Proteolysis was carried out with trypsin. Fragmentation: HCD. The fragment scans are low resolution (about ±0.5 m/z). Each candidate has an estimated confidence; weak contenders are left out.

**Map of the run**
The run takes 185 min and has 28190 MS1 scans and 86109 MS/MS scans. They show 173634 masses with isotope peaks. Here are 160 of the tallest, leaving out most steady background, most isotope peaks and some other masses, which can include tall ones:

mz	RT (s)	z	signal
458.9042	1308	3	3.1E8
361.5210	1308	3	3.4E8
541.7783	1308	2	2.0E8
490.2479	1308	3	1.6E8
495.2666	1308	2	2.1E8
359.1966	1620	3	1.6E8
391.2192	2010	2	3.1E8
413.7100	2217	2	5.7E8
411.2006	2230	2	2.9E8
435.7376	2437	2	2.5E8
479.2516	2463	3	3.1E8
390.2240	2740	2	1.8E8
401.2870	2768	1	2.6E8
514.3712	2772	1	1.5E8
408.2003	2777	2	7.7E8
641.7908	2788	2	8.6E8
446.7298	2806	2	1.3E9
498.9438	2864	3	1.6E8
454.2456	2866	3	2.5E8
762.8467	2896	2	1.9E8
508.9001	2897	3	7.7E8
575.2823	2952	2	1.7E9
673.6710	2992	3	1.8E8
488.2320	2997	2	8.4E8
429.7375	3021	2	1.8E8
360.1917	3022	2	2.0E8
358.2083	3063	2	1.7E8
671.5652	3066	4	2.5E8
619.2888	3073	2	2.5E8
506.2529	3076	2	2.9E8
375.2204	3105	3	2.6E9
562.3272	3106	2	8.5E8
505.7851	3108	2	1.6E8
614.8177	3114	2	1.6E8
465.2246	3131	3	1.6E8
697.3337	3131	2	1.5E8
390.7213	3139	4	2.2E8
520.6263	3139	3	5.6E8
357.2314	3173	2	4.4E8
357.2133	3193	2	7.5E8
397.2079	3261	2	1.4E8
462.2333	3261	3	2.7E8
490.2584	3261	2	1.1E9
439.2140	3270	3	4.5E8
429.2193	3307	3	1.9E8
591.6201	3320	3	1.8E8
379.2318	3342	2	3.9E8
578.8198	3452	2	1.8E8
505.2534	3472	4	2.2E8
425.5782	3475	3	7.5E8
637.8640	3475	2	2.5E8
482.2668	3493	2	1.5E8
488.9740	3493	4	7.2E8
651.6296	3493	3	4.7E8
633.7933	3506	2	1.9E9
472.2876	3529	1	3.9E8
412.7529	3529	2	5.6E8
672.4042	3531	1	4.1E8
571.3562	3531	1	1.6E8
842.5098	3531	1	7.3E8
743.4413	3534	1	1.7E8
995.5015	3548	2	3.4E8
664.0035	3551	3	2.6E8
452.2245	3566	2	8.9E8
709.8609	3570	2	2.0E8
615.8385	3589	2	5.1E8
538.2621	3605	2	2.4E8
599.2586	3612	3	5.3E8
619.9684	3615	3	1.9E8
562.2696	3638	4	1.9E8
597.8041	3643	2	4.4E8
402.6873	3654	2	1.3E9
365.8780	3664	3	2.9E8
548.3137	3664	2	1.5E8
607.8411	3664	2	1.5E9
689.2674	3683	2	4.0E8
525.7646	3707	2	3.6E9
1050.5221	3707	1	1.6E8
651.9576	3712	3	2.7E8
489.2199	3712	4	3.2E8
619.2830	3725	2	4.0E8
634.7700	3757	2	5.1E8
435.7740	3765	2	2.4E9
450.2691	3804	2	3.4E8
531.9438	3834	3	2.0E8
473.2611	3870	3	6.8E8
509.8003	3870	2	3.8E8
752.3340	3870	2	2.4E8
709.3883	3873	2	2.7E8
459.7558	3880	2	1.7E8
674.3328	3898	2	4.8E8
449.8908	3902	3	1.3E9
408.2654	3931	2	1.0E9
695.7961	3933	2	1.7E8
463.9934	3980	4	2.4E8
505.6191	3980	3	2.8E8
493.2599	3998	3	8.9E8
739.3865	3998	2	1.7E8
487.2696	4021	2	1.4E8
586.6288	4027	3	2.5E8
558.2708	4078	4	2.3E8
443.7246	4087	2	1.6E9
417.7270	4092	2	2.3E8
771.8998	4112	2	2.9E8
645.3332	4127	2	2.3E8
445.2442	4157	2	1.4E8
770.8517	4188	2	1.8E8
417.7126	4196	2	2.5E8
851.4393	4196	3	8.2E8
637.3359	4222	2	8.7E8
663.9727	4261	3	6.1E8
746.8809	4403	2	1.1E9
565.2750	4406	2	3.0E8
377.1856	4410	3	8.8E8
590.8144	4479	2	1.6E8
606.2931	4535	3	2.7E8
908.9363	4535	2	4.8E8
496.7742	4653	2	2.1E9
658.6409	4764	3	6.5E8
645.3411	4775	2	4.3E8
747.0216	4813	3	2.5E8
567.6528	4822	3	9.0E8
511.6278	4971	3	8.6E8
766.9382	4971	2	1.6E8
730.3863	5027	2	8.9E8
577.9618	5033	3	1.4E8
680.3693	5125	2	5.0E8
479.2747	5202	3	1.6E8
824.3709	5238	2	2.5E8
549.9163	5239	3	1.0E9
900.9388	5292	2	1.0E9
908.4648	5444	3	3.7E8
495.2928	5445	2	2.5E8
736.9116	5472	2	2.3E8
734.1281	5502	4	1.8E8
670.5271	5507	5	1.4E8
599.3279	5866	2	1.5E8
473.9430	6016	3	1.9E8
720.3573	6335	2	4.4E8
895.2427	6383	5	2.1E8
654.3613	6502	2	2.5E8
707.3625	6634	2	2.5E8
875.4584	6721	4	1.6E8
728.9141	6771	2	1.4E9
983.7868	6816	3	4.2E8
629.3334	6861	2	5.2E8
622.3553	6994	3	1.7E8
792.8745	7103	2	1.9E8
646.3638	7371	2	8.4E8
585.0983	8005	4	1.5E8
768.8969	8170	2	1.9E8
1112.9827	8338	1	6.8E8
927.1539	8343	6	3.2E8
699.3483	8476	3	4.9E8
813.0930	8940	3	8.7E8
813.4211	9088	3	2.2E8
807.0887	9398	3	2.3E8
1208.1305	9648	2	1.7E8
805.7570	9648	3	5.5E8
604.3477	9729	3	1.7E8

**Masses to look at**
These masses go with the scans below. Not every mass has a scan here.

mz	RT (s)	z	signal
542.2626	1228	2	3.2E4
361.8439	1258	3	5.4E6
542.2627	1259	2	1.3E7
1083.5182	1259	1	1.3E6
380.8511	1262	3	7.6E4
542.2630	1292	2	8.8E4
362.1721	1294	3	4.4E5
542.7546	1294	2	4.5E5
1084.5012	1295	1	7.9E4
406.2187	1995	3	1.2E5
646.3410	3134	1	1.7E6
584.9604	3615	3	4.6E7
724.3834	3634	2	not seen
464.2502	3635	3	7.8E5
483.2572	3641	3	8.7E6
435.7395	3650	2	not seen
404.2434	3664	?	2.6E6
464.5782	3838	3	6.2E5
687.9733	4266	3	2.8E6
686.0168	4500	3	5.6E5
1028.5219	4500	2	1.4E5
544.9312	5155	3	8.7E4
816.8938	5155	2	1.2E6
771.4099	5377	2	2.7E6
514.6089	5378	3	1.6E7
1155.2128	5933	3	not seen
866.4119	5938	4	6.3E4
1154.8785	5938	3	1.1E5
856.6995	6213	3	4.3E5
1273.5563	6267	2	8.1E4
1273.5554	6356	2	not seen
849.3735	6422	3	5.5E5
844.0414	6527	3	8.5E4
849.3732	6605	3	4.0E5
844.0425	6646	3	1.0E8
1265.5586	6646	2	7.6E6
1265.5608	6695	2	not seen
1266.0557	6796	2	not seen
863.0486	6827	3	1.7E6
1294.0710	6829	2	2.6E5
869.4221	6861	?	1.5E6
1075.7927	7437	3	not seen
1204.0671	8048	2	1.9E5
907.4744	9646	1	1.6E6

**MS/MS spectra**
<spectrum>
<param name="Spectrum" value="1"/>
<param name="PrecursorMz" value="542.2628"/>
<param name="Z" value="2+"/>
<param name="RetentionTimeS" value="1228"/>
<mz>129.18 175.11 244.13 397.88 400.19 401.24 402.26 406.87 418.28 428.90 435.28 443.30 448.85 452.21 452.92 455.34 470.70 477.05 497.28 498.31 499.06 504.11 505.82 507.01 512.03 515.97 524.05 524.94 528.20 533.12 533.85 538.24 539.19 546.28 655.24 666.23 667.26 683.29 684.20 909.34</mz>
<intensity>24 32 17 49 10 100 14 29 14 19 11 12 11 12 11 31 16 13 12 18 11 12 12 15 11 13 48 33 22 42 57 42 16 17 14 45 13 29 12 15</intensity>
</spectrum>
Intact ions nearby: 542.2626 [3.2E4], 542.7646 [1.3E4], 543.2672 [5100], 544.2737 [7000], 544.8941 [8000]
Ranking: {"SSDKQHPER": "firm, 99%"}
Matched peaks:
- 401.24: y3
- 397.88: y6^2+
- 666.23: y5
- 533.12: parent-H2O^2+
- 538.24: y4
- 175.11: y1
- 455.34: y7^2+ or b8^2+
- 683.29: b6
- 528.20: b5-H2O
- 546.28: b5
- 539.19: y4 iso1
- 909.34: y7 or b8
- 402.26: y3 iso1
- 418.28: b4
- 667.26: y5 iso1
- 684.20: b6 iso1
- 400.19: b4-H2O

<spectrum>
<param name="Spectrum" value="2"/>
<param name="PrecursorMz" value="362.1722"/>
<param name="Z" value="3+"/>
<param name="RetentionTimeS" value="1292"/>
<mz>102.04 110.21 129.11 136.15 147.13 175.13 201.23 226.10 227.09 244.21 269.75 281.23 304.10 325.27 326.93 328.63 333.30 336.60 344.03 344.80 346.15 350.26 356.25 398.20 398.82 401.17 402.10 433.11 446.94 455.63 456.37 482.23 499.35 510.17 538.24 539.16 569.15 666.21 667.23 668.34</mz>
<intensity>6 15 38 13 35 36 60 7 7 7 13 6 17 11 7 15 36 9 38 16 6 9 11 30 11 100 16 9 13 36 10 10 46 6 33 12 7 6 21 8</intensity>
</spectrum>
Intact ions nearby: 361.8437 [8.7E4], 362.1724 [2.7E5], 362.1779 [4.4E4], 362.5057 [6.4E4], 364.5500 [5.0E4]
Against scan 1, this peptide measures about 0.98 Da heavier. Recurring here: scan 1's y1, y3, y4 and y6^2+.
Ranking: {"SSDKQ(deam)HPER": "good, 95%"}
Matched peaks:
- 401.17: y3
- 201.23: y3^2+ or b4-NH3^2+
- 499.35: y8^2+
- 175.13: y1
- 455.63: b8^2+ or y7^2+
- 333.30: y8^3+
- 147.13: a2
- 538.24: y4
- 398.20: y6^2+
- 667.23: y5
- 304.10: y2
- 402.10: y3 iso1
- 269.75: y4^2+
- 539.16: y4 iso1
- 356.25: parent-H2O^3+
- 325.27: y5-H2O^2+
- 668.34: y5 iso1
- 666.21: b6-H2O

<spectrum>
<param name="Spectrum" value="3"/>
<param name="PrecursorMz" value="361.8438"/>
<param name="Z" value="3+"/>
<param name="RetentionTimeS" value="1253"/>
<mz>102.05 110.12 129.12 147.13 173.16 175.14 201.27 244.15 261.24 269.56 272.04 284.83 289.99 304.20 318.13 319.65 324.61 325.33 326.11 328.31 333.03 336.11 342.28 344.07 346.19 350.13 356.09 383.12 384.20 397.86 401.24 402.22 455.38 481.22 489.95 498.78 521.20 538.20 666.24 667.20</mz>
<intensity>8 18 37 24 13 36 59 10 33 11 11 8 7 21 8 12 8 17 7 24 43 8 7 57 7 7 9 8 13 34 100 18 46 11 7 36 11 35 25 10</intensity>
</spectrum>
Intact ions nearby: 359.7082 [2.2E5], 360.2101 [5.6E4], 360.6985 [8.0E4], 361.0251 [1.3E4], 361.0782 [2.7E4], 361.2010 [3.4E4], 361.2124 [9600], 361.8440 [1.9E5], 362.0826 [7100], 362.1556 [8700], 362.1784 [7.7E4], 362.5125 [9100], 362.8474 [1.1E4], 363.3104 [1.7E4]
The same neutral mass as scan 1, in a different charge state and at about the same time. Recurring here: that scan's y3, y4 and y6^2+.
Ranking: {"SSDKQHPER": "firm, 99%"}
Matched peaks:
- 401.24: y3
- 201.27: y3^2+ or b4-NH3^2+
- 455.38: y7^2+ or b8^2+
- 498.78: y8^2+
- 175.14: y1 or b2
- 538.20: y4
- 397.86: y6^2+
- 666.24: y5 or b6-NH3
- 147.13: a2
- 304.20: y2
- 110.12: immonium H
- 402.22: y3 iso1
- 384.20: y3-NH3
- 269.56: y4^2+
- 272.04: b3-H2O
- 356.09: parent-H2O^3+
- 324.61: y5-H2O^2+
- 489.95: y8-H2O^2+
- 289.99: b3
- 342.28: b6^2+

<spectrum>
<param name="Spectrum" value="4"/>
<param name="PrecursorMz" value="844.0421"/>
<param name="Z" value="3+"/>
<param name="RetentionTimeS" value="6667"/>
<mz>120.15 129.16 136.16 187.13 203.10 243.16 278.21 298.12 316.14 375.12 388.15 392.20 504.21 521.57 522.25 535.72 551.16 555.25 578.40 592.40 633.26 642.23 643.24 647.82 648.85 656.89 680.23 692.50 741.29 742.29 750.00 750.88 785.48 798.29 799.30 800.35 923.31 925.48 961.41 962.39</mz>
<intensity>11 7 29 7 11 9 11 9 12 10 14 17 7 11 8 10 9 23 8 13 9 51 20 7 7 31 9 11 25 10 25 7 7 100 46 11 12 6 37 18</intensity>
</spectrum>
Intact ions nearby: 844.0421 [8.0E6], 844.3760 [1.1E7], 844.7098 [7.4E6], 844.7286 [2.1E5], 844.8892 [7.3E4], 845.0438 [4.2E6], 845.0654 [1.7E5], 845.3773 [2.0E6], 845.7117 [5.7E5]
Ranking: {"DSGQYEKDFLEADAYGVSYNMK": "firm, 99%"}
Matched peaks:
- 798.29: y7
- 642.23: y5
- 799.30: y7 iso1
- 961.41: y8
- 656.89: b11^2+
- 136.16: immonium Y
- 750.00: b13^2+
- 741.29: y6
- 555.25: y4
- 643.24: y5 iso1
- 962.39: y8 iso1
- 392.20: y3
- 388.15: b4
- 592.40: b10^2+
- 923.31: b8
- 278.21: y2 or y4^2+
- 692.50: b12^2+
- 120.15: immonium F
- 203.10: b2
- 742.29: y6 iso1
- 535.72: b9^2+
- 375.12: y3-NH3
- 551.16: b5
- 680.23: b6
- 129.16: y1-H2O
- 647.82: b11-H2O^2+
- 785.48: b14^2+

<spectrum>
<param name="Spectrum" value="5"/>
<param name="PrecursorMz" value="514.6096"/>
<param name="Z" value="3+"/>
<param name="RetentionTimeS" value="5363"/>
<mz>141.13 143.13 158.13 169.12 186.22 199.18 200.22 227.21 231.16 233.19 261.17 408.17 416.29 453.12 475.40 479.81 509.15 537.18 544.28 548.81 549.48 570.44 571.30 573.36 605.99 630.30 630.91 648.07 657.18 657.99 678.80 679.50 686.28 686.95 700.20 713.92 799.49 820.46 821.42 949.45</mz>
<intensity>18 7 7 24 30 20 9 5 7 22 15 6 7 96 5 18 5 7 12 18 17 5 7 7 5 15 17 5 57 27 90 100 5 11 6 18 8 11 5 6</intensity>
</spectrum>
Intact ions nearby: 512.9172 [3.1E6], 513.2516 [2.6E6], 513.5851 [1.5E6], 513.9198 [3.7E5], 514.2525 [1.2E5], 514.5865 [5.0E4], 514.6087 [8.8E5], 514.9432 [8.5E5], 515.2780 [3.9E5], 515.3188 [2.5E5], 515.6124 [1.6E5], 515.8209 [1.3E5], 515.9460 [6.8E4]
Ranking: {"ANPYFEYLQIRK": "firm, 99%"}
Matched peaks:
- 453.12: y10^3+
- 678.80: y10^2+
- 657.18: y5
- 186.22: b2
- 657.99: y5 iso1
- 169.12: b2-NH3
- 548.81: y8^2+
- 630.30: y9^2+
- 544.28: y4
- 820.46: y6
- 158.13: a2
- 416.29: y3
- 949.45: y7
- 821.42: y6 iso1
- 475.40: y7^2+

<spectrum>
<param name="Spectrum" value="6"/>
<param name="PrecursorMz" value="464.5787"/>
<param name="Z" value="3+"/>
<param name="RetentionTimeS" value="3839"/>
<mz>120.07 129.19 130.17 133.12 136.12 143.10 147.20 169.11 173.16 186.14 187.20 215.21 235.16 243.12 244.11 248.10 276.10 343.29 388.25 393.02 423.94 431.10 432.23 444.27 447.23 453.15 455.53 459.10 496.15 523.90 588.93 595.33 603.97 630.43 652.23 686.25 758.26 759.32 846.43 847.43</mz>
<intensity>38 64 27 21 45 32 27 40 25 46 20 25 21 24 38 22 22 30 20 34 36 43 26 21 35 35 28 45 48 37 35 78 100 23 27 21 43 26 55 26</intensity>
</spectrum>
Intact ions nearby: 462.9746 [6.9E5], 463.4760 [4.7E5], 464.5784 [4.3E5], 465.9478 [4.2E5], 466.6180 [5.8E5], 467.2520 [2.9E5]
Ranking: {"GQC(cam)SISQ(deam)ELKLK": "good, 95%"}
Matched peaks:
- 603.97: y10^2+
- 129.19: y1-H2O
- 846.43: y7
- 186.14: b2
- 523.90: y9^2+
- 423.94: y7^2+
- 147.20: y1
- 847.43: y7 iso1
- 243.12: y2-NH3
- 630.43: y5
- 388.25: y3

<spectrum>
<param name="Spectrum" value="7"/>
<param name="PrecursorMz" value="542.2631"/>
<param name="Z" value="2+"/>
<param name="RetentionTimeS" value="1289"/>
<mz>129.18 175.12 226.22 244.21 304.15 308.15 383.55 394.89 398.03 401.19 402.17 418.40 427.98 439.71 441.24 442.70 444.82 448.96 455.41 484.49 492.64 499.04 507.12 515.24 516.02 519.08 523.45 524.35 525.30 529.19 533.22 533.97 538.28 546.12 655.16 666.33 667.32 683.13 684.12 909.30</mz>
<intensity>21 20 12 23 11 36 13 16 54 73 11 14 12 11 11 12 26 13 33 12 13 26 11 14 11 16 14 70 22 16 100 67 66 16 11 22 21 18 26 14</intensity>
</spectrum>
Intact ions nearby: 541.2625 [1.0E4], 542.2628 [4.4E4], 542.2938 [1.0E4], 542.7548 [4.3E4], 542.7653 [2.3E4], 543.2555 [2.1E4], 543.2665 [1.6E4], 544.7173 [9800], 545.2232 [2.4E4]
Same precursor as scan 1. The peaks in common include scan 1's b5, b6, y3, y4, y5 and y6^2+.
Ranking: {"SSDKQHPER": "firm, 99%"}
Matched peaks:
- 533.22: parent-H2O^2+
- 401.19: y3
- 538.28: y4
- 398.03: y6^2+
- 455.41: y7^2+ or b8^2+
- 499.04: y8^2+
- 666.33: y5
- 175.12: y1 or b2
- 683.13: b6
- 529.19: b5-NH3
- 546.12: b5
- 909.30: b8 or y7
- 304.15: y2
- 402.17: y3 iso1

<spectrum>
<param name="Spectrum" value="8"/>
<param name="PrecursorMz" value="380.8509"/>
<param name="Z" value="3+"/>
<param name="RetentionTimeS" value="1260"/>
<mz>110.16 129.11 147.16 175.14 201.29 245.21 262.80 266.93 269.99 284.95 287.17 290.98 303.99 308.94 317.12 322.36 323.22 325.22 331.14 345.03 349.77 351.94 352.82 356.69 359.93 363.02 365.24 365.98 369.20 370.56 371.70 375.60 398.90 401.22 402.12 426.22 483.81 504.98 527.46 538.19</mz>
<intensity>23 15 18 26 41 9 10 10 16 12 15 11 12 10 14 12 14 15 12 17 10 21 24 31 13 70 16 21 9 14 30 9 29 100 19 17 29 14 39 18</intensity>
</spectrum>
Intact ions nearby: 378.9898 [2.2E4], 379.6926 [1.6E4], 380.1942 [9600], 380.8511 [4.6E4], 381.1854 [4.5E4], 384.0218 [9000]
Relative to scan 7, the neutral mass is about 57.02 Da heavier. Recurring here: scan 7's y2, y3 and y4. Moved by the same mass, divided by the ion's charge: that scan's y6^2+ to 426.22, y8^2+ to 527.46.
Ranking: {"SSDK(cam)QHPER": "fair, 70%"}
Matched peaks:
- 401.22: y3
- 201.29: y3^2+
- 527.46: y8^2+
- 483.81: y7^2+ or b8^2+
- 175.14: y1 or b2
- 110.16: immonium H
- 402.12: y3 iso1
- 538.19: y4
- 147.16: a2
- 426.22: y6^2+
- 269.99: y4^2+
- 303.99: y2

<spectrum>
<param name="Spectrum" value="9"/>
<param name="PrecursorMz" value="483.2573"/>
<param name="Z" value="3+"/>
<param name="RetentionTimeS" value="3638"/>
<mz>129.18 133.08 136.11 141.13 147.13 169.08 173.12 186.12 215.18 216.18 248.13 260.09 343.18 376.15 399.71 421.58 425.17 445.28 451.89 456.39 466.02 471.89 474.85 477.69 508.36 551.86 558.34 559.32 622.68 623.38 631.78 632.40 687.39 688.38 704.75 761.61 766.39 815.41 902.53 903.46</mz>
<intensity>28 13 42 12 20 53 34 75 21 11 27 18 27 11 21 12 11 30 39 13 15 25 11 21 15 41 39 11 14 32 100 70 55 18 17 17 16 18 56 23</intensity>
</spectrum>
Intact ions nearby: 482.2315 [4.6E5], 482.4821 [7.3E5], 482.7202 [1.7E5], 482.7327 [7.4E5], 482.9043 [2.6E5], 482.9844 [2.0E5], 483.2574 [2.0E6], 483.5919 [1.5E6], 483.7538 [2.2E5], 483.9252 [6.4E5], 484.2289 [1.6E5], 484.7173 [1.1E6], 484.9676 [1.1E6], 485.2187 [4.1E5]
Compared with scan 6, this peptide measures about 56.04 Da heavier. The peaks in common include that scan's b2 and y1. Shifted by that mass, divided by the ion's charge: scan 6's y7 to 902.53, y7^2+ to 451.89, y9^2+ to 551.86, y10^2+ to 631.78.
Ranking: {"GQC(cam)SISQELK(cam)LK": "good, 90%"}
Matched peaks:
- 631.78: y10^2+
- 186.12: b2
- 902.53: y7
- 687.39: y5
- 551.86: y9^2+
- 558.34: y4
- 451.89: y7^2+
- 445.28: y3
- 903.46: y7 iso1
- 147.13: y1
- 260.09: y2
- 815.41: y6
- 688.38: y5 iso1
- 508.36: y8^2+
- 421.58: y10^3+
- 559.32: y4 iso1

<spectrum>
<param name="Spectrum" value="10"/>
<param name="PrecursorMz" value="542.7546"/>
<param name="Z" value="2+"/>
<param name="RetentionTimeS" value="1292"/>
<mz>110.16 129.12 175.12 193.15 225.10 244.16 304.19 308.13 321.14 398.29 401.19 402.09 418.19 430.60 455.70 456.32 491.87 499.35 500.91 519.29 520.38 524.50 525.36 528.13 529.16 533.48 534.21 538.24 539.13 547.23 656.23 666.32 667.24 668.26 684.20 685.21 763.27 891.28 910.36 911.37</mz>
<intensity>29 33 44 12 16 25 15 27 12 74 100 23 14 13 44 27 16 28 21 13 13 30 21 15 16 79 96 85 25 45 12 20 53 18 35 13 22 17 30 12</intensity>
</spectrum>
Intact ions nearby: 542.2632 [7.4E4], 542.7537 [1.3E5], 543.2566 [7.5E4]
Same neutral mass as scan 2, in a different charge state and at about the same time. Recurring here: scan 2's y1, y2, y3, y4, y5, y6^2+ and y8^2+.
Ranking: {"SSDKQ(deam)HPER": "firm, 99%"}
Matched peaks:
- 401.19: y3
- 534.21: parent-H2O^2+
- 538.24: y4
- 398.29: y6^2+
- 667.24: y5
- 547.23: b5
- 455.70: y7^2+ or b8^2+
- 175.12: y1
- 684.20: b6
- 910.36: b8 or y7
- 110.16: immonium H
- 499.35: y8^2+
- 539.13: y4 iso1
- 402.09: y3 iso1
- 763.27: b7-H2O
- 666.32: b6-H2O
- 668.26: y5 iso1
- 529.16: b5-H2O
- 304.19: y2
- 418.19: b4
- 685.21: b6 iso1
- 656.23: a6

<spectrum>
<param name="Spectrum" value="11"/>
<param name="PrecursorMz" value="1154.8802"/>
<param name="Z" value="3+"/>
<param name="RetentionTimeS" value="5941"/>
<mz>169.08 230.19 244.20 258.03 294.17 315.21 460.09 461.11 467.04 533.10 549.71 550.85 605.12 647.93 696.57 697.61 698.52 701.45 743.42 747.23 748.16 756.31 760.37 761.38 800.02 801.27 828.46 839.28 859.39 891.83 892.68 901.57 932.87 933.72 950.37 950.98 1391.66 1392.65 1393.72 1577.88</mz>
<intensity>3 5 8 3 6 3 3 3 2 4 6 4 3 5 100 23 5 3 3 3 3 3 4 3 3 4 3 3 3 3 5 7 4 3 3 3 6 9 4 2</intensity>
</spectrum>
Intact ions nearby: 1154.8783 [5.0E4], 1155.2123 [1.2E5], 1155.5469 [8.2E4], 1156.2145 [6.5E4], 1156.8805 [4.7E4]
Ranking: {"DSSTSYTETKDPSSGQEVATPPVPQLQVC(cam)EPK": "good, 90%"}
Matched peaks:
- 696.57: y12^2+
- 244.20: y2
- 1391.66: y12
- 549.71: y9^2+
- 760.37: y6
- 533.10: y4
- 460.09: b5-H2O
- 891.83: b17-H2O^2+
- 950.37: b18^2+

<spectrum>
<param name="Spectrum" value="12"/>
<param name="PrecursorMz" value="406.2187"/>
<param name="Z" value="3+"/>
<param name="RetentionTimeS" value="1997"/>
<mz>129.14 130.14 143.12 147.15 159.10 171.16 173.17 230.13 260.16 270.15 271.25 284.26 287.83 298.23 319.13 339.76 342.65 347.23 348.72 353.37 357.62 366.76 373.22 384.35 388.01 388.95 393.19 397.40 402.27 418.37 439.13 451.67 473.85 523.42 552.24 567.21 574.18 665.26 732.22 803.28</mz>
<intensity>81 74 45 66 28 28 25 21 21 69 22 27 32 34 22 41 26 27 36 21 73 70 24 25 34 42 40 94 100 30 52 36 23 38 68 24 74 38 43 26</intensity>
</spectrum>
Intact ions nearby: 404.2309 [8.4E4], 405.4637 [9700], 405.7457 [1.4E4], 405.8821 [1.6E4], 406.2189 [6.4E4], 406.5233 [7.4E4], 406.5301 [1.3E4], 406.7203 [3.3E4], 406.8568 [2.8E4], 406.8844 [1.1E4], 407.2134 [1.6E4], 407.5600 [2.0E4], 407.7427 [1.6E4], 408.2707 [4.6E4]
Ranking: {"LGSSSEIEVPAK": "good, 90%"}
Matched peaks:
- 402.27: b8^2+
- 129.14: y1-H2O
- 552.24: y11^2+
- 147.15: y1
- 143.12: a2
- 393.19: y7^2+
- 451.67: b9^2+
- 171.16: b2
- 803.28: b8
- 384.35: y7-H2O^2+
- 173.17: b4^2+
- 230.13: a3

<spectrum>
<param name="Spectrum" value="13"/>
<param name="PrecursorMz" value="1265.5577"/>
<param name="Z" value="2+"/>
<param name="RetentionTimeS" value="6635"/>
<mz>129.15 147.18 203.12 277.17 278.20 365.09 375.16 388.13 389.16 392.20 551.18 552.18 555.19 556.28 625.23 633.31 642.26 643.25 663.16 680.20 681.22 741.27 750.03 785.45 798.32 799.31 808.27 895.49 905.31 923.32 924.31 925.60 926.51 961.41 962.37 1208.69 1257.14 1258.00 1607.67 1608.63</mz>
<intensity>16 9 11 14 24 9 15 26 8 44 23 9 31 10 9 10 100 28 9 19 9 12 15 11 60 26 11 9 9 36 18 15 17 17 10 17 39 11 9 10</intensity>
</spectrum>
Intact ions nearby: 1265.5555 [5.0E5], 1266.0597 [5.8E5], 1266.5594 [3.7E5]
Same neutral mass as scan 4, in a different charge state. The peaks in common include that scan's b13^2+, b14^2+, y3, y4, y5, y6, y7 and y8.
Ranking: {"DSGQYEKDFLEADAYGVSYNMK": "firm, 99%"}
Matched peaks:
- 642.26: y5
- 798.32: y7
- 392.20: y3
- 923.32: b8
- 555.19: y4
- 643.25: y5 iso1
- 388.13: b4
- 799.31: y7 iso1
- 278.20: y2
- 551.18: b5
- 680.20: b6
- 924.31: b8 iso1
- 961.41: y8
- 129.15: y1-H2O
- 375.16: y3-NH3
- 750.03: b13^2+
- 741.27: y6
- 785.45: b14^2+
- 203.12: b2
- 808.27: b7
- 962.37: y8 iso1
- 1608.63: y14 iso1
- 556.28: y4 iso1
- 681.22: b6 iso1
- 147.18: y1
- 1607.67: y14
- 905.31: b8-H2O
- 663.16: b6-NH3
- 552.18: b5 iso1
- 895.49: b16^2+ or a8
- 625.23: y5-NH3
- 389.16: b4 iso1

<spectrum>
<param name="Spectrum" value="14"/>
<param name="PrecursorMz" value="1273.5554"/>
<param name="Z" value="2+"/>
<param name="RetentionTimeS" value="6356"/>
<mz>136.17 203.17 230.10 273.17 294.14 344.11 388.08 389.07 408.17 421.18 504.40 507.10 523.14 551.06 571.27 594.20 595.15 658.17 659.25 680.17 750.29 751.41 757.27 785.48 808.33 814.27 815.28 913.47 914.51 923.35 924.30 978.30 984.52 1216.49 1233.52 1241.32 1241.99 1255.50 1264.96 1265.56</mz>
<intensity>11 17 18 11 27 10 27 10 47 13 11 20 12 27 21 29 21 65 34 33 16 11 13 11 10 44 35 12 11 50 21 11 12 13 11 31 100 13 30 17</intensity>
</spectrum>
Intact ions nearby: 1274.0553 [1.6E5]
Against scan 4, this peptide measures about 15.99 Da heavier. Recurring here: scan 4's b2, b4, b5, b6, b8 and b14^2+. Shifted by that mass: scan 4's y3 to 408.17, y4 to 571.27, y5 to 658.17, y6 to 757.27, y7 to 814.27.
Ranking: {"DSGQYEKDFLEADAYGVSYNM(ox)K": "firm, 99%"}
Matched peaks:
- 658.17: y5
- 923.35: b8
- 408.17: y3
- 814.27: y7
- 659.25: y5 iso1
- 680.17: b6
- 1264.96: parent-H2O^2+
- 388.08: b4
- 294.14: y2
- 551.06: b5
- 571.27: y4
- 924.30: b8 iso1
- 203.17: b2
- 757.27: y6
- 1216.49: y11-H2O or y21^2+
- 523.14: a5
- 136.17: immonium Y
- 785.48: b14^2+
- 808.33: b7

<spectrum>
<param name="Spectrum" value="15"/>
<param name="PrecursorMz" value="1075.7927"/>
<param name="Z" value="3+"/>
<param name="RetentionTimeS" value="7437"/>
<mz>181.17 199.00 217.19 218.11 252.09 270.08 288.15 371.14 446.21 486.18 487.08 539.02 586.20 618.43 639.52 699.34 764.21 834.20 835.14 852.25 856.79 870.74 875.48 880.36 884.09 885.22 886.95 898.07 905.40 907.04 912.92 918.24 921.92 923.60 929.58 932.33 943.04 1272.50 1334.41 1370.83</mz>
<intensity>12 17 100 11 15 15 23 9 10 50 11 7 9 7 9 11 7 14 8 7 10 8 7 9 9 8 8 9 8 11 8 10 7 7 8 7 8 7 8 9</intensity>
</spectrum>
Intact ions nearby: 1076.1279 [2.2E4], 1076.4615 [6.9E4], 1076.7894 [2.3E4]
Ranking: {"TPSC(cam)SADDYADLVFDC(cam)ADSQHSTPVPTAPT": "good, 90%"}
Matched peaks:
- 217.19: y2
- 486.18: y5
- 288.15: y3
- 199.00: b2
- 270.08: y3-H2O
- 834.20: b8
- 181.17: b2-H2O
- 487.08: y5 iso1
- 907.04: y17-H2O^2+
- 446.21: b4
- 1370.83: b25^2+
- 371.14: y4-H2O
- 586.20: b6-H2O
- 835.14: b8 iso1
- 1272.50: b23^2+

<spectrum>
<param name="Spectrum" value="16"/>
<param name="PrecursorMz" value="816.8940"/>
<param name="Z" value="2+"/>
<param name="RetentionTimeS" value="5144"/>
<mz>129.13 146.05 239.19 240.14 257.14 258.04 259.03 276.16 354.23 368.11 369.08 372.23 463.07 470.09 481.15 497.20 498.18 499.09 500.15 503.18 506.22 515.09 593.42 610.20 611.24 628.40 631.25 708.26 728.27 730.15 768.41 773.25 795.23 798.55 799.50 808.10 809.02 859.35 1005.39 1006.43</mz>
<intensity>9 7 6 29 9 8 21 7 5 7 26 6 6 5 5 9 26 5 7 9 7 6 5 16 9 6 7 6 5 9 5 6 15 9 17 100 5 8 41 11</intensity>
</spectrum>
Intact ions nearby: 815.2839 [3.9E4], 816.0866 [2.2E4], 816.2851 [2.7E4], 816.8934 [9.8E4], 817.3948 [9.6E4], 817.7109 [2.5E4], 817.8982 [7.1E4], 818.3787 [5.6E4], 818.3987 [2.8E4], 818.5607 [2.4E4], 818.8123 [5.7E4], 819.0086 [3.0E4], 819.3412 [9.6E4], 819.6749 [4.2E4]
Ranking: {"QQEELPLSSDMVEK": "firm, 99%"}
Matched peaks:
- 808.10: parent-H2O^2+
- 1005.39: y9
- 240.14: b2-NH3
- 369.08: b3-NH3
- 498.18: b4-NH3
- 259.03: y2-NH3
- 610.20: b5-H2O
- 795.23: y7
- 1006.43: y9 iso1
- 503.18: y9^2+
- 129.13: y1-H2O
- 497.20: b4-H2O
- 257.14: b2
- 276.16: y2
- 368.11: b3-H2O
- 506.22: y4
- 515.09: b4
- 239.19: b2-H2O
- 628.40: b5
- 499.09: b4-NH3 iso1

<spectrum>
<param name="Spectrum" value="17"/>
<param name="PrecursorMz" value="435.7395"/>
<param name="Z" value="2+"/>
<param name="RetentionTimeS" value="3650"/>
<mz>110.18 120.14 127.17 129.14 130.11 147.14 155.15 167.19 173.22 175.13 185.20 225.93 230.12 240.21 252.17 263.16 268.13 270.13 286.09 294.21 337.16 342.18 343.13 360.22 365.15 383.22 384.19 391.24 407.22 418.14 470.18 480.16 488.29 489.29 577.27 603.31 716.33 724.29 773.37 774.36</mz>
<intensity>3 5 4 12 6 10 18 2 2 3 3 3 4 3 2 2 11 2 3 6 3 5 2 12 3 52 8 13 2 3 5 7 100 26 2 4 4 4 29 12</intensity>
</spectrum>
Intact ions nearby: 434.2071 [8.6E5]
Ranking: {"PGLDPPFK": "firm, 99%"}
Matched peaks:
- 488.29: y4
- 383.22: b4
- 773.37: y7
- 489.29: y4 iso1
- 155.15: b2
- 391.24: y3
- 774.36: y7 iso1
- 129.14: y1-H2O
- 268.13: b3
- 147.14: y1
- 384.19: b4 iso1
- 480.16: b5
- 294.21: y2
- 120.14: immonium F
- 127.17: a2
- 724.29: b7
- 603.31: y5
- 716.33: y6
- 365.15: b4-H2O
- 240.21: a3
- 577.27: b6

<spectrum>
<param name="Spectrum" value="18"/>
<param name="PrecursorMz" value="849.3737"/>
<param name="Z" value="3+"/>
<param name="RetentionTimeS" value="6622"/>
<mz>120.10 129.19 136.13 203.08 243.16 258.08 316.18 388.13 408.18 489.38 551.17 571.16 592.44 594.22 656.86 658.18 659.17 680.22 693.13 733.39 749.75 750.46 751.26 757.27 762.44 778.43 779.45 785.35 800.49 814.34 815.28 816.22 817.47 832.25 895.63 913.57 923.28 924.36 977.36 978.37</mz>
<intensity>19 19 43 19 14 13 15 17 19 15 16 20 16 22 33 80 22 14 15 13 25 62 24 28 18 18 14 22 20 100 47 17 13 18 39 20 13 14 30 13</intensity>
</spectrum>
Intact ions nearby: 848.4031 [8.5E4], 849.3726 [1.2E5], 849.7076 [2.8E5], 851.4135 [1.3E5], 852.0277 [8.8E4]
Same neutral mass as scan 14, in a different charge state, but 4 min later. The peaks in common include that scan's b6, b8, b14^2+, y3, y4, y5, y6 and y7.
Ranking: {"DSGQYEKDFLEADAYGVSYNM(ox)K": "firm, 99%"}
Matched peaks:
- 814.34: y7
- 658.18: y5
- 815.28: y7 iso1
- 136.13: immonium Y
- 895.63: b16^2+
- 656.86: b11^2+
- 977.36: y8
- 757.27: y6
- 749.75: b13^2+
- 785.35: b14^2+
- 659.17: y5 iso1
- 571.16: y4
- 408.18: y3
- 203.08: b2
- 120.10: immonium F
- 388.13: b4
- 592.44: b10^2+
- 551.17: b5
- 489.38: y8^2+
- 680.22: b6
- 978.37: y8 iso1
- 923.28: b8

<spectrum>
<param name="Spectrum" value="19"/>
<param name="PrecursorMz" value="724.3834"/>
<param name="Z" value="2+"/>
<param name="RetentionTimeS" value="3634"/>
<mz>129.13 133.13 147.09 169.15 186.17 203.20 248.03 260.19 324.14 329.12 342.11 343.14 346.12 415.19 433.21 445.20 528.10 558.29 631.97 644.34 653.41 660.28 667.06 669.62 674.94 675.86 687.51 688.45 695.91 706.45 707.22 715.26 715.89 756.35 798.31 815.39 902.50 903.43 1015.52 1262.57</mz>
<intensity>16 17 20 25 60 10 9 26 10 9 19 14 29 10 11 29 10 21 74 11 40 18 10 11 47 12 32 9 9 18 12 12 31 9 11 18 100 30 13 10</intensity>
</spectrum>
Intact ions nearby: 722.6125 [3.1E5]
The same neutral mass as scan 9, at another charge and at about the same time. The peaks in common include that scan's y1, y2, y3, y4, y5, y6, y7 and y10^2+.
Ranking: {"GQC(cam)SISQELK(cam)LK": "good, 90%"}
Matched peaks:
- 902.50: y7
- 631.97: y10^2+
- 186.17: b2
- 687.51: y5
- 903.43: y7 iso1
- 346.12: b3
- 445.20: y3
- 260.19: y2
- 169.15: b2-NH3
- 558.29: y4
- 147.09: y1
- 815.39: y6
- 129.13: y1-H2O
- 1015.52: y8
- 715.26: parent-H2O^2+
- 433.21: b4
- 415.19: b4-H2O
- 528.10: b5-H2O
- 1262.57: y10
- 329.12: b3-NH3
- 695.91: y11^2+
- 688.45: y5 iso1

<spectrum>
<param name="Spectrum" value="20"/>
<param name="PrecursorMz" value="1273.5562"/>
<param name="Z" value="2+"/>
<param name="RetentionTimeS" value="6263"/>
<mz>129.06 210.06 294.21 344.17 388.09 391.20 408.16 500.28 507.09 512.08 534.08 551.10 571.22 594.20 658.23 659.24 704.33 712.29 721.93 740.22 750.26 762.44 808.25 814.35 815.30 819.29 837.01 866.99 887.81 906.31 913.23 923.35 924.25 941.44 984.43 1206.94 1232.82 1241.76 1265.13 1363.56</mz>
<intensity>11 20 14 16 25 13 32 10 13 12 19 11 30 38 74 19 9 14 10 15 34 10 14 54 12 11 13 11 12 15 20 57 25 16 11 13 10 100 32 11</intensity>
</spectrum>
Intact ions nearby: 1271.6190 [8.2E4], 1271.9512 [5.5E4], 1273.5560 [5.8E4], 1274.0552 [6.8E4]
The same neutral mass as scan 18, in a different charge state, but 6 min earlier. Recurring here: scan 18's b4, b5, b8, y3, y4, y5 and y7.
Ranking: {"DSGQYEKDFLEADAYGVSYNM(ox)K": "firm, 99%"}
Matched peaks:
- 658.23: y5
- 923.35: b8
- 814.35: y7
- 750.26: b13^2+
- 408.16: y3
- 571.22: y4
- 388.09: b4
- 924.25: b8 iso1
- 534.08: b5-NH3
- 659.24: y5 iso1
- 906.31: b8-NH3
- 740.22: y6-NH3
- 294.21: y2
- 808.25: b7
- 391.20: y3-NH3
- 815.30: y7 iso1
- 551.10: b5
- 1363.56: y12
- 866.99: b15^2+
- 129.06: y1-H2O

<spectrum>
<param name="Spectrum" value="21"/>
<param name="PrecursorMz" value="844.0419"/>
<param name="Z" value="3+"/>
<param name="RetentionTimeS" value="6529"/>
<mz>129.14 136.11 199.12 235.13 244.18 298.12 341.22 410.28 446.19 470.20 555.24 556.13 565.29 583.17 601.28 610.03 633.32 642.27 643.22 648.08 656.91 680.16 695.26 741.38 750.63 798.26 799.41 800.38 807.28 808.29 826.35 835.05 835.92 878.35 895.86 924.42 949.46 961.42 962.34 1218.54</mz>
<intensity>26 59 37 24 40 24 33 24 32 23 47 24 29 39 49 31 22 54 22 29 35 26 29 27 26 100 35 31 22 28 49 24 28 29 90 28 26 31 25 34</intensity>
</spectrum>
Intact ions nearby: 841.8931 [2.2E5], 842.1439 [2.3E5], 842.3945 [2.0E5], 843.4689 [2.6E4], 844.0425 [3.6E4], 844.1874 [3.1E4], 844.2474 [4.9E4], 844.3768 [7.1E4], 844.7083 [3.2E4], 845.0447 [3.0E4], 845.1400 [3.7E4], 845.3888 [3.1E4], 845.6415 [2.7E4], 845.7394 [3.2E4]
The same precursor as scan 4, but 2 min earlier. Shared peaks include that scan's b6, b11^2+, y4, y5, y6, y7 and y8.
Ranking: {"DSGQYEKDFLEADAYGVSYNMK": "good, 90%"}
Matched peaks:
- 798.26: y7
- 895.86: b16^2+
- 136.11: immonium Y
- 642.27: y5
- 555.24: y4
- 656.91: b11^2+
- 799.41: y7 iso1
- 1218.54: y11
- 610.03: y11^2+
- 961.42: y8
- 648.08: b11-H2O^2+ or b11-NH3^2+
- 808.29: b7
- 741.38: y6
- 129.14: y1-H2O
- 680.16: b6
- 643.22: y5 iso1

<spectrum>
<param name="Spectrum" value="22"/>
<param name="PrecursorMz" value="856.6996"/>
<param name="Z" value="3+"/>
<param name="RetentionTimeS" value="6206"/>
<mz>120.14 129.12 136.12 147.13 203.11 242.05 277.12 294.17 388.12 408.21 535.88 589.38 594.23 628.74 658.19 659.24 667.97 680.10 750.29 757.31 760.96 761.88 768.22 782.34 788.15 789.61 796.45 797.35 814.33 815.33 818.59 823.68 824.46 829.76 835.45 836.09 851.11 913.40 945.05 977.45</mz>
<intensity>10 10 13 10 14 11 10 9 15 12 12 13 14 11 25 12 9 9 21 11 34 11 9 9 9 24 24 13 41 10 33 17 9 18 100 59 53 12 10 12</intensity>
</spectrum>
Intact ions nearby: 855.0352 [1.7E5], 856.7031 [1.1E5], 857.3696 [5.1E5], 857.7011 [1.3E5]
Against scan 18, this peptide measures about 21.98 Da heavier. The peaks in common include scan 18's b2, b4, b6, y3, y5, y6, y7 and y8. Moved by the same mass, divided by the ion's charge: scan 18's b11^2+ to 667.97, b13^2+ to 760.96, b14^2+ to 796.45.
Ranking: {"DSGQYEKDFLEADAYGVSYNM(ox)K and a sodium ion in place of a proton (+21.982 Da), position not fixed by the fragments": "good, 90%"}
Matched peaks:
- 814.33: y7
- 760.96: b13^2+
- 818.59: y21^3+
- 658.19: y5
- 789.61: y20^3+
- 796.45: b14^2+
- 750.29: y13^2+
- 823.68: y14^2+
- 388.12: b4
- 203.11: b2
- 136.12: immonium Y
- 977.45: y8
- 535.88: b9^2+
- 408.21: y3
- 659.24: y5 iso1
- 757.31: y6
- 242.05: b3-H2O
- 129.12: y1-H2O
- 120.14: immonium F
- 277.12: y2-NH3
- 945.05: y16^2+
- 815.33: y7 iso1
- 147.13: y1
- 667.97: b11^2+
- 680.10: b6
- 294.17: y2

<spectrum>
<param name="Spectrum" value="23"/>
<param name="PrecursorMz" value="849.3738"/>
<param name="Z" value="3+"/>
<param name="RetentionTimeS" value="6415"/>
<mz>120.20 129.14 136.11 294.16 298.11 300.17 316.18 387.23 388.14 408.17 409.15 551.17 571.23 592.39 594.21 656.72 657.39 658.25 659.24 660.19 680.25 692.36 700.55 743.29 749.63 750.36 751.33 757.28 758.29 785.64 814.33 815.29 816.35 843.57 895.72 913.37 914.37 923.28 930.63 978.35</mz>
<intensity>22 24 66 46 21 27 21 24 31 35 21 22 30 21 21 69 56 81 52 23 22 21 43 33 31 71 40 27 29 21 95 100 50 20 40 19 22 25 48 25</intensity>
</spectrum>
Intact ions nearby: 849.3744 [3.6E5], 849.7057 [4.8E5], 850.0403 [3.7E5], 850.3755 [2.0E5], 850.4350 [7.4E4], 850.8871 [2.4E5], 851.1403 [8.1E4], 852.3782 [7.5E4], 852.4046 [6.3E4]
Same precursor as scan 18, but 3 min earlier. The peaks in common include scan 18's b13^2+, b14^2+, b16^2+, y3, y4, y5, y6 and y7.
Ranking: {"DSGQYEKDFLEADAYGVSYNM(ox)K": "firm, 99%"}
Matched peaks:
- 814.33: y7
- 658.25: y5
- 656.72: b11^2+
- 136.11: immonium Y
- 294.16: y2
- 895.72: b16^2+
- 408.17: y3
- 749.63: b13^2+
- 388.14: b4
- 571.23: y4
- 757.28: y6
- 923.28: b8
- 129.14: y1-H2O
- 551.17: b5
- 680.25: b6
- 120.20: immonium F
- 692.36: b12^2+
- 785.64: b14^2+
- 592.39: b10^2+
- 843.57: parent-H2O^3+

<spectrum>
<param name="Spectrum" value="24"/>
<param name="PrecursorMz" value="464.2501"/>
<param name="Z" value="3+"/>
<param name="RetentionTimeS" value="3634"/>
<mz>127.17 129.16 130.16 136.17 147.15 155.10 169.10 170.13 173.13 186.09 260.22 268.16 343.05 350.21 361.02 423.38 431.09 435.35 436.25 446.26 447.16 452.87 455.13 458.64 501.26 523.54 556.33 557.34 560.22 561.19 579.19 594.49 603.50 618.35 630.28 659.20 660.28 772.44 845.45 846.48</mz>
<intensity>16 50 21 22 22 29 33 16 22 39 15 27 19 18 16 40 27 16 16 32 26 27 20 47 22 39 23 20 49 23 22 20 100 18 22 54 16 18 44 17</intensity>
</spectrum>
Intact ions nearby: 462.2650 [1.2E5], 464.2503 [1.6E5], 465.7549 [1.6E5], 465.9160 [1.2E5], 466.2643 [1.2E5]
Compared with scan 9, the neutral mass is about 57.02 Da lighter. The peaks in common include that scan's b2, y1 and y2. Moved by the same mass, divided by the ion's charge: that scan's y4 to 501.26, y5 to 630.28, y7 to 845.45, y7^2+ to 423.38, y9^2+ to 523.54.
Ranking: {"GQC(cam)SISQELKLK": "firm, 99%"}
Matched peaks:
- 603.50: y10^2+
- 129.16: y1-H2O
- 458.64: parent-H2O^3+
- 845.45: y7
- 423.38: y7^2+
- 523.54: y9^2+
- 186.09: b2
- 169.10: b2-NH3
- 630.28: y5
- 147.15: y1
- 501.26: y4
- 594.49: y10-H2O^2+
- 846.48: y7 iso1
- 260.22: y2

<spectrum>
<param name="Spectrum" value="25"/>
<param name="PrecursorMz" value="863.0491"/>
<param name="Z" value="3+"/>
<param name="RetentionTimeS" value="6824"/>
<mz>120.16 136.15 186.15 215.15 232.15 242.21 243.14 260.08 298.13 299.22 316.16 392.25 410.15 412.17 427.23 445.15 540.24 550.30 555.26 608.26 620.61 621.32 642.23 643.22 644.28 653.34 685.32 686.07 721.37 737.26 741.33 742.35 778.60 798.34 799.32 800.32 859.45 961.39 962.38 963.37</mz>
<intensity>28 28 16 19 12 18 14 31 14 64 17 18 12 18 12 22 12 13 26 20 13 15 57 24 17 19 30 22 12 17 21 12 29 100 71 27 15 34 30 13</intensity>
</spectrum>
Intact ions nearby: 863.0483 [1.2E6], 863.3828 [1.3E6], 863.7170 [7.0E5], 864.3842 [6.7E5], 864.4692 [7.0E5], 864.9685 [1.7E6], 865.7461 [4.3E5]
Against scan 4, this peptide measures about 57.02 Da heavier. Shared peaks include that scan's y3, y4, y5, y6, y7 and y8. Moved by the same mass, divided by the ion's charge: scan 4's b2 to 260.08, b4 to 445.15, b5 to 608.26, b6 to 737.26, b11^2+ to 685.32.
Ranking: {"(cam)-DSGQYEKDFLEADAYGVSYNMK": "fair, 70%"}
Matched peaks:
- 798.34: y7
- 642.23: y5
- 961.39: y8
- 260.08: b2
- 685.32: b11^2+
- 778.60: b13^2+
- 136.15: immonium Y
- 120.16: immonium F
- 555.26: y4
- 643.22: y5 iso1
- 445.15: b4
- 741.33: y6
- 608.26: b5
- 392.25: y3
- 737.26: b6
- 232.15: a2
- 427.23: b4-H2O
- 742.35: y6 iso1

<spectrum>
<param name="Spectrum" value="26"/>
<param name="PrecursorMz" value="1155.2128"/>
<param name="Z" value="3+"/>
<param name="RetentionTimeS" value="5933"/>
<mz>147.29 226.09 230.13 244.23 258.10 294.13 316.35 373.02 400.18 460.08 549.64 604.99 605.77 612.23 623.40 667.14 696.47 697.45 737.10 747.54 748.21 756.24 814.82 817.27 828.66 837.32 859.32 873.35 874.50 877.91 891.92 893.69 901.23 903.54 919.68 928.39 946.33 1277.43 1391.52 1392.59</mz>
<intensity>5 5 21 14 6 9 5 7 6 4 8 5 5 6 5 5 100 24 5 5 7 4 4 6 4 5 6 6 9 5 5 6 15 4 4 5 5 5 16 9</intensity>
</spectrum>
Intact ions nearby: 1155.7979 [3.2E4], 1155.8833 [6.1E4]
Ranking: {"DSSTSYTETKDPSSGQEVATPPVPQLQVC(cam)EPK as its M+1 isotope": "good, 90%"}
Matched peaks:
- 696.47: y12^2+
- 1391.52: y12
- 901.23: b17^2+
- 244.23: y2
- 1392.59: y12 iso1
- 549.64: y9^2+
- 873.35: y7
- 891.92: b17-H2O^2+
- 226.09: y2-H2O
- 460.08: b5-H2O

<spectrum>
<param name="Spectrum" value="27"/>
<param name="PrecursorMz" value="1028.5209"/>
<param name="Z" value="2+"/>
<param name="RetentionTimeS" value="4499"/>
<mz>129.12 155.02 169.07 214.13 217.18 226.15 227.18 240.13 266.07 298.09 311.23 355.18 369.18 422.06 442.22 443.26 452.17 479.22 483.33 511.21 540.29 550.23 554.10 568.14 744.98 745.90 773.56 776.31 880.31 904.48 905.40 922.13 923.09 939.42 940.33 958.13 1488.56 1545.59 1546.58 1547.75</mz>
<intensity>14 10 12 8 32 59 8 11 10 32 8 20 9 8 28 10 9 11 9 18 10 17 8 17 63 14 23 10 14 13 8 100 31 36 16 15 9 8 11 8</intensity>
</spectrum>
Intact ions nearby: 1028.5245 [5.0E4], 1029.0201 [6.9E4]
Ranking: {"AAAPAEGPPGGIQPEAAEPKPT": "good, 90%"}
Matched peaks:
- 922.13: y19^2+
- 744.98: y15^2+
- 939.42: y9
- 217.18: y2
- 442.22: y4
- 773.56: y16^2+
- 511.21: b6
- 568.14: b7
- 550.23: b7-H2O
- 940.33: y9 iso1
- 443.26: y4 iso1
- 540.29: a7
- 1488.56: y15
- 483.33: a6
- 214.13: b3
- 311.23: b4
- 1545.59: y16
- 554.10: y5-NH3

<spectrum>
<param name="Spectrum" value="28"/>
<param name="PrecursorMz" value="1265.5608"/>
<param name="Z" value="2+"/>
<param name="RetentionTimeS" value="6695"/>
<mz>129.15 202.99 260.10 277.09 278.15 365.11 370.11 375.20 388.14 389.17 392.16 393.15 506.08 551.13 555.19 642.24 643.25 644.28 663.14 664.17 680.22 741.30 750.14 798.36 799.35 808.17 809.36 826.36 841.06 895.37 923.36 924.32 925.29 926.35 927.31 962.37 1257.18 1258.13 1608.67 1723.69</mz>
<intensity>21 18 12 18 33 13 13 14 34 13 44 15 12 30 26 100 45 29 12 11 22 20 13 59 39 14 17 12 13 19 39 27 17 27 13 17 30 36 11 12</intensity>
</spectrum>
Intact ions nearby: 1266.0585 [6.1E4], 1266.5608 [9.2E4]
The same neutral mass as scan 4, at another charge and at about the same time. The peaks in common include scan 4's b5, b6, b8, y3, y4, y5, y6 and y7.
Ranking: {"DSGQYEKDFLEADAYGVSYNMK": "firm, 99%"}
Matched peaks:
- 642.24: y5
- 798.36: y7
- 643.25: y5 iso1
- 392.16: y3
- 799.35: y7 iso1
- 923.36: b8
- 388.14: b4
- 278.15: y2
- 551.13: b5
- 926.35: y16^2+
- 924.32: b8 iso1
- 555.19: y4
- 680.22: b6
- 129.15: y1-H2O
- 741.30: y6
- 895.37: a8
- 202.99: b2
- 393.15: y3 iso1
- 808.17: b7
- 375.20: y3-NH3
- 370.11: b4-H2O
- 389.17: b4 iso1
- 260.10: b3
- 663.14: b6-NH3

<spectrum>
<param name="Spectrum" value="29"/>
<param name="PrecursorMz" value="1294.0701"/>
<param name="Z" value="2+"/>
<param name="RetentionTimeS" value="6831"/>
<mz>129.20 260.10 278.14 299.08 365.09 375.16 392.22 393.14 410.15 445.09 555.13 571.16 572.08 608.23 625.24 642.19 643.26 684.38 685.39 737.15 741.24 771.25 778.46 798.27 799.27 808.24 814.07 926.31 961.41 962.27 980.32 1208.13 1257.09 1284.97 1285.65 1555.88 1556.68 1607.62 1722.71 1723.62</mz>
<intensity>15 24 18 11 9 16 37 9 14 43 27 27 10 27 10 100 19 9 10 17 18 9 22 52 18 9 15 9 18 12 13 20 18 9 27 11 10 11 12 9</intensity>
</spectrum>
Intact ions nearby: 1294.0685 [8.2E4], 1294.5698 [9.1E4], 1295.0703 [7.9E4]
Against scan 28, the neutral mass is about 57.02 Da heavier. Shared peaks include scan 28's y2, y3, y4, y5, y6 and y7. Shifted by that mass: scan 28's b4 to 445.09, b5 to 608.23, b6 to 737.15, b8 to 980.32.
Ranking: {"(cam)-DSGQYEKDFLEADAYGVSYNMK": "fair, 80%", "D(cam)SGQYEKDFLEADAYGVSYNMK": "speculative, 5%"}
Matched peaks, assuming the first:
- 642.19: y5
- 798.27: y7
- 445.09: b4
- 392.22: y3
- 555.13: y4
- 608.23: b5
- 260.10: b2 or y2-H2O
- 778.46: b13^2+
- 1208.13: y21^2+
- 643.26: y5 iso1
- 799.27: y7 iso1
- 961.41: y8
- 741.24: y6
- 278.14: y2
- 737.15: b6
- 375.16: y3-NH3
- 814.07: b14^2+
- 980.32: b8
- 1722.71: y15
- 1607.62: y14
- 299.08: b3-H2O
- 685.39: b11^2+
- 625.24: y5-NH3
- 1284.97: parent-H2O^2+
- 393.14: y3 iso1
- 1723.62: y15 iso1

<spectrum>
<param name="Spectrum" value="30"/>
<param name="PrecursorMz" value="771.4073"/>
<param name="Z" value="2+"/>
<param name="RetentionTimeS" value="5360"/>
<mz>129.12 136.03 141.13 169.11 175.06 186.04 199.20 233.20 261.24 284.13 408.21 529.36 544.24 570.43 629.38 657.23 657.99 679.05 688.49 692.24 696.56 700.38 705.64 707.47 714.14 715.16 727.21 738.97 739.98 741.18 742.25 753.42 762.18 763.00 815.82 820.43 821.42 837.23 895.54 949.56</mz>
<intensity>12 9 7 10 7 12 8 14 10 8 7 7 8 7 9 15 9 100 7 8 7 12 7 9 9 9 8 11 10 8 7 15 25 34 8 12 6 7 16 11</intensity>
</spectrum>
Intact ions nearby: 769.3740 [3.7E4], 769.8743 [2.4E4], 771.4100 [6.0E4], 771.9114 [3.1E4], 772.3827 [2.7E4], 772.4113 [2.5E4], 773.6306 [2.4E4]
Same neutral mass as scan 5, at another charge and at about the same time. Recurring here: that scan's b2, y4, y5, y6, y7 and y10^2+.
Ranking: {"ANPYFEYLQIRK": "good, 90%"}
Matched peaks:
- 679.05: y10^2+
- 762.18: parent-H2O^2+
- 657.23: y5
- 186.04: b2
- 129.12: y1-H2O
- 820.43: y6
- 949.56: y7
- 169.11: b2-NH3
- 136.03: immonium Y
- 544.24: y4
- 821.42: y6 iso1

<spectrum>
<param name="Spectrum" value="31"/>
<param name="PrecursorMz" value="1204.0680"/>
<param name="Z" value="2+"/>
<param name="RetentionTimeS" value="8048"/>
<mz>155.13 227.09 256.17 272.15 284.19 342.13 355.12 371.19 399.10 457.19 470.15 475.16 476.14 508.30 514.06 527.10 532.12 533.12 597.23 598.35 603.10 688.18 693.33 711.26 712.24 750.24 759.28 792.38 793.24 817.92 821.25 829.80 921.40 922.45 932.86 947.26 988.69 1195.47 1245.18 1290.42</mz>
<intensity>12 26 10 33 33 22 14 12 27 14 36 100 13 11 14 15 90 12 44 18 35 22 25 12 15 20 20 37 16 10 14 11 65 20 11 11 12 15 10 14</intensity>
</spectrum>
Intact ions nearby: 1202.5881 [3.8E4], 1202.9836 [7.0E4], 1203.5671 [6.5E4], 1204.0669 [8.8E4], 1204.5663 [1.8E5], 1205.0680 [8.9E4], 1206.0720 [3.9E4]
Ranking: {"GLSHLGQVEPVPWADAFAGPEDD": "good, 90%"}
Matched peaks:
- 475.16: y4
- 532.12: y5
- 921.40: b9
- 792.38: b8
- 603.10: y6
- 693.33: b7
- 750.24: y7
- 922.45: b9 iso1
- 793.24: b8 iso1
- 457.19: y4-H2O
- 821.25: y8
- 1290.42: y12
- 514.06: y5-H2O
- 476.14: y4 iso1
- 533.12: y5 iso1
- 508.30: b5

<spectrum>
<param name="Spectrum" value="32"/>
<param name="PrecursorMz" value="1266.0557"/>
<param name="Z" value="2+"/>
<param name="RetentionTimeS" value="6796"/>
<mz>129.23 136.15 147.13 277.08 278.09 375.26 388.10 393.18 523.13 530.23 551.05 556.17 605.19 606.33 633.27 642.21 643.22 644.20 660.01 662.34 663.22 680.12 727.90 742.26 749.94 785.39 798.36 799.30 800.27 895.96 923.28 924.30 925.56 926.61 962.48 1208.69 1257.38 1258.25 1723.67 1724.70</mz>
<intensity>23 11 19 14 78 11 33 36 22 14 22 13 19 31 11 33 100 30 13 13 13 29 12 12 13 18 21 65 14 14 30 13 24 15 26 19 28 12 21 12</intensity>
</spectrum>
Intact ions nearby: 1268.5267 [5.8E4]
Against scan 28, the neutral mass is about 0.99 Da heavier. Shared peaks include scan 28's b4, b5, b6, b8 and y2.
Ranking: {"DSGQYEKDFLEADAYGVSYN(deam)MK": "firm, 99%"}
Matched peaks:
- 643.22: y5
- 278.09: y2
- 799.30: y7
- 393.18: y3
- 388.10: b4
- 923.28: b8
- 644.20: y5 iso1
- 680.12: b6
- 962.48: y8
- 523.13: a5
- 551.05: b5
- 1723.67: y15
- 147.13: y1
- 1208.69: y21^2+
- 785.39: b14^2+
- 800.27: y7 iso1
- 556.17: y4
- 924.30: b8 iso1
- 663.22: b6-NH3
- 749.94: b13^2+
- 742.26: y6
- 1724.70: y15 iso1
- 136.15: immonium Y

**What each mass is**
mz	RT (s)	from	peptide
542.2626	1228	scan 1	SSDKQHPER
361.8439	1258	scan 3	SSDKQHPER
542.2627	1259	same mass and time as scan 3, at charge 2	SSDKQHPER
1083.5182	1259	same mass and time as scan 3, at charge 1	SSDKQHPER
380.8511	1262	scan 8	SSDK(cam)QHPER (uncertain)
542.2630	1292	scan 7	SSDKQHPER
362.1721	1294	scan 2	SSDKQ(deam)HPER
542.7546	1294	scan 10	SSDKQ(deam)HPER
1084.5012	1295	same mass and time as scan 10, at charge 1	SSDKQ(deam)HPER
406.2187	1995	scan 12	LGSSSEIEVPAK
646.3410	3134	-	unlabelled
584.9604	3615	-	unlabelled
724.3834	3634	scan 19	GQC(cam)SISQELK(cam)LK
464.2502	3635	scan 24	GQC(cam)SISQELKLK
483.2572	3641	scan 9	GQC(cam)SISQELK(cam)LK
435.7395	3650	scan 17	PGLDPPFK
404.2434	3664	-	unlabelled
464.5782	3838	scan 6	GQC(cam)SISQ(deam)ELKLK
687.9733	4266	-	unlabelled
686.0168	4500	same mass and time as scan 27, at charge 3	AAAPAEGPPGGIQPEAAEPKPT
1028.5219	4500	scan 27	AAAPAEGPPGGIQPEAAEPKPT
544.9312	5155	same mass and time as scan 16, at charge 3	QQEELPLSSDMVEK
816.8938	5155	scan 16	QQEELPLSSDMVEK
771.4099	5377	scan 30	ANPYFEYLQIRK
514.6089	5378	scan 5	ANPYFEYLQIRK
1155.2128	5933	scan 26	DSSTSYTETKDPSSGQEVATPPVPQLQVC(cam)EPK as its M+1 isotope
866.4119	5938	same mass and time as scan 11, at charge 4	DSSTSYTETKDPSSGQEVATPPVPQLQVC(cam)EPK
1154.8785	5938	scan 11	DSSTSYTETKDPSSGQEVATPPVPQLQVC(cam)EPK
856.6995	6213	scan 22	DSGQYEKDFLEADAYGVSYNM(ox)K with a sodium ion in place of a proton (+21.982 Da) (unlocalised)
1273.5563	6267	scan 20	DSGQYEKDFLEADAYGVSYNM(ox)K
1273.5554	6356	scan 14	DSGQYEKDFLEADAYGVSYNM(ox)K
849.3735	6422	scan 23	DSGQYEKDFLEADAYGVSYNM(ox)K
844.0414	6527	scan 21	DSGQYEKDFLEADAYGVSYNMK
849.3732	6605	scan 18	DSGQYEKDFLEADAYGVSYNM(ox)K
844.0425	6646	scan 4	DSGQYEKDFLEADAYGVSYNMK
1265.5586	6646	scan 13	DSGQYEKDFLEADAYGVSYNMK
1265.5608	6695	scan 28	DSGQYEKDFLEADAYGVSYNMK
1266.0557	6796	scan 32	DSGQYEKDFLEADAYGVSYN(deam)MK
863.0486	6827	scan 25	(cam)-DSGQYEKDFLEADAYGVSYNMK (uncertain)
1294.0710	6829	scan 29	(cam)-DSGQYEKDFLEADAYGVSYNMK (site uncertain)
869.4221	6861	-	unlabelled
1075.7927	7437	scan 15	TPSC(cam)SADDYADLVFDC(cam)ADSQHSTPVPTAPT
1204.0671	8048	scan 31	GLSHLGQVEPVPWADAFAGPEDD
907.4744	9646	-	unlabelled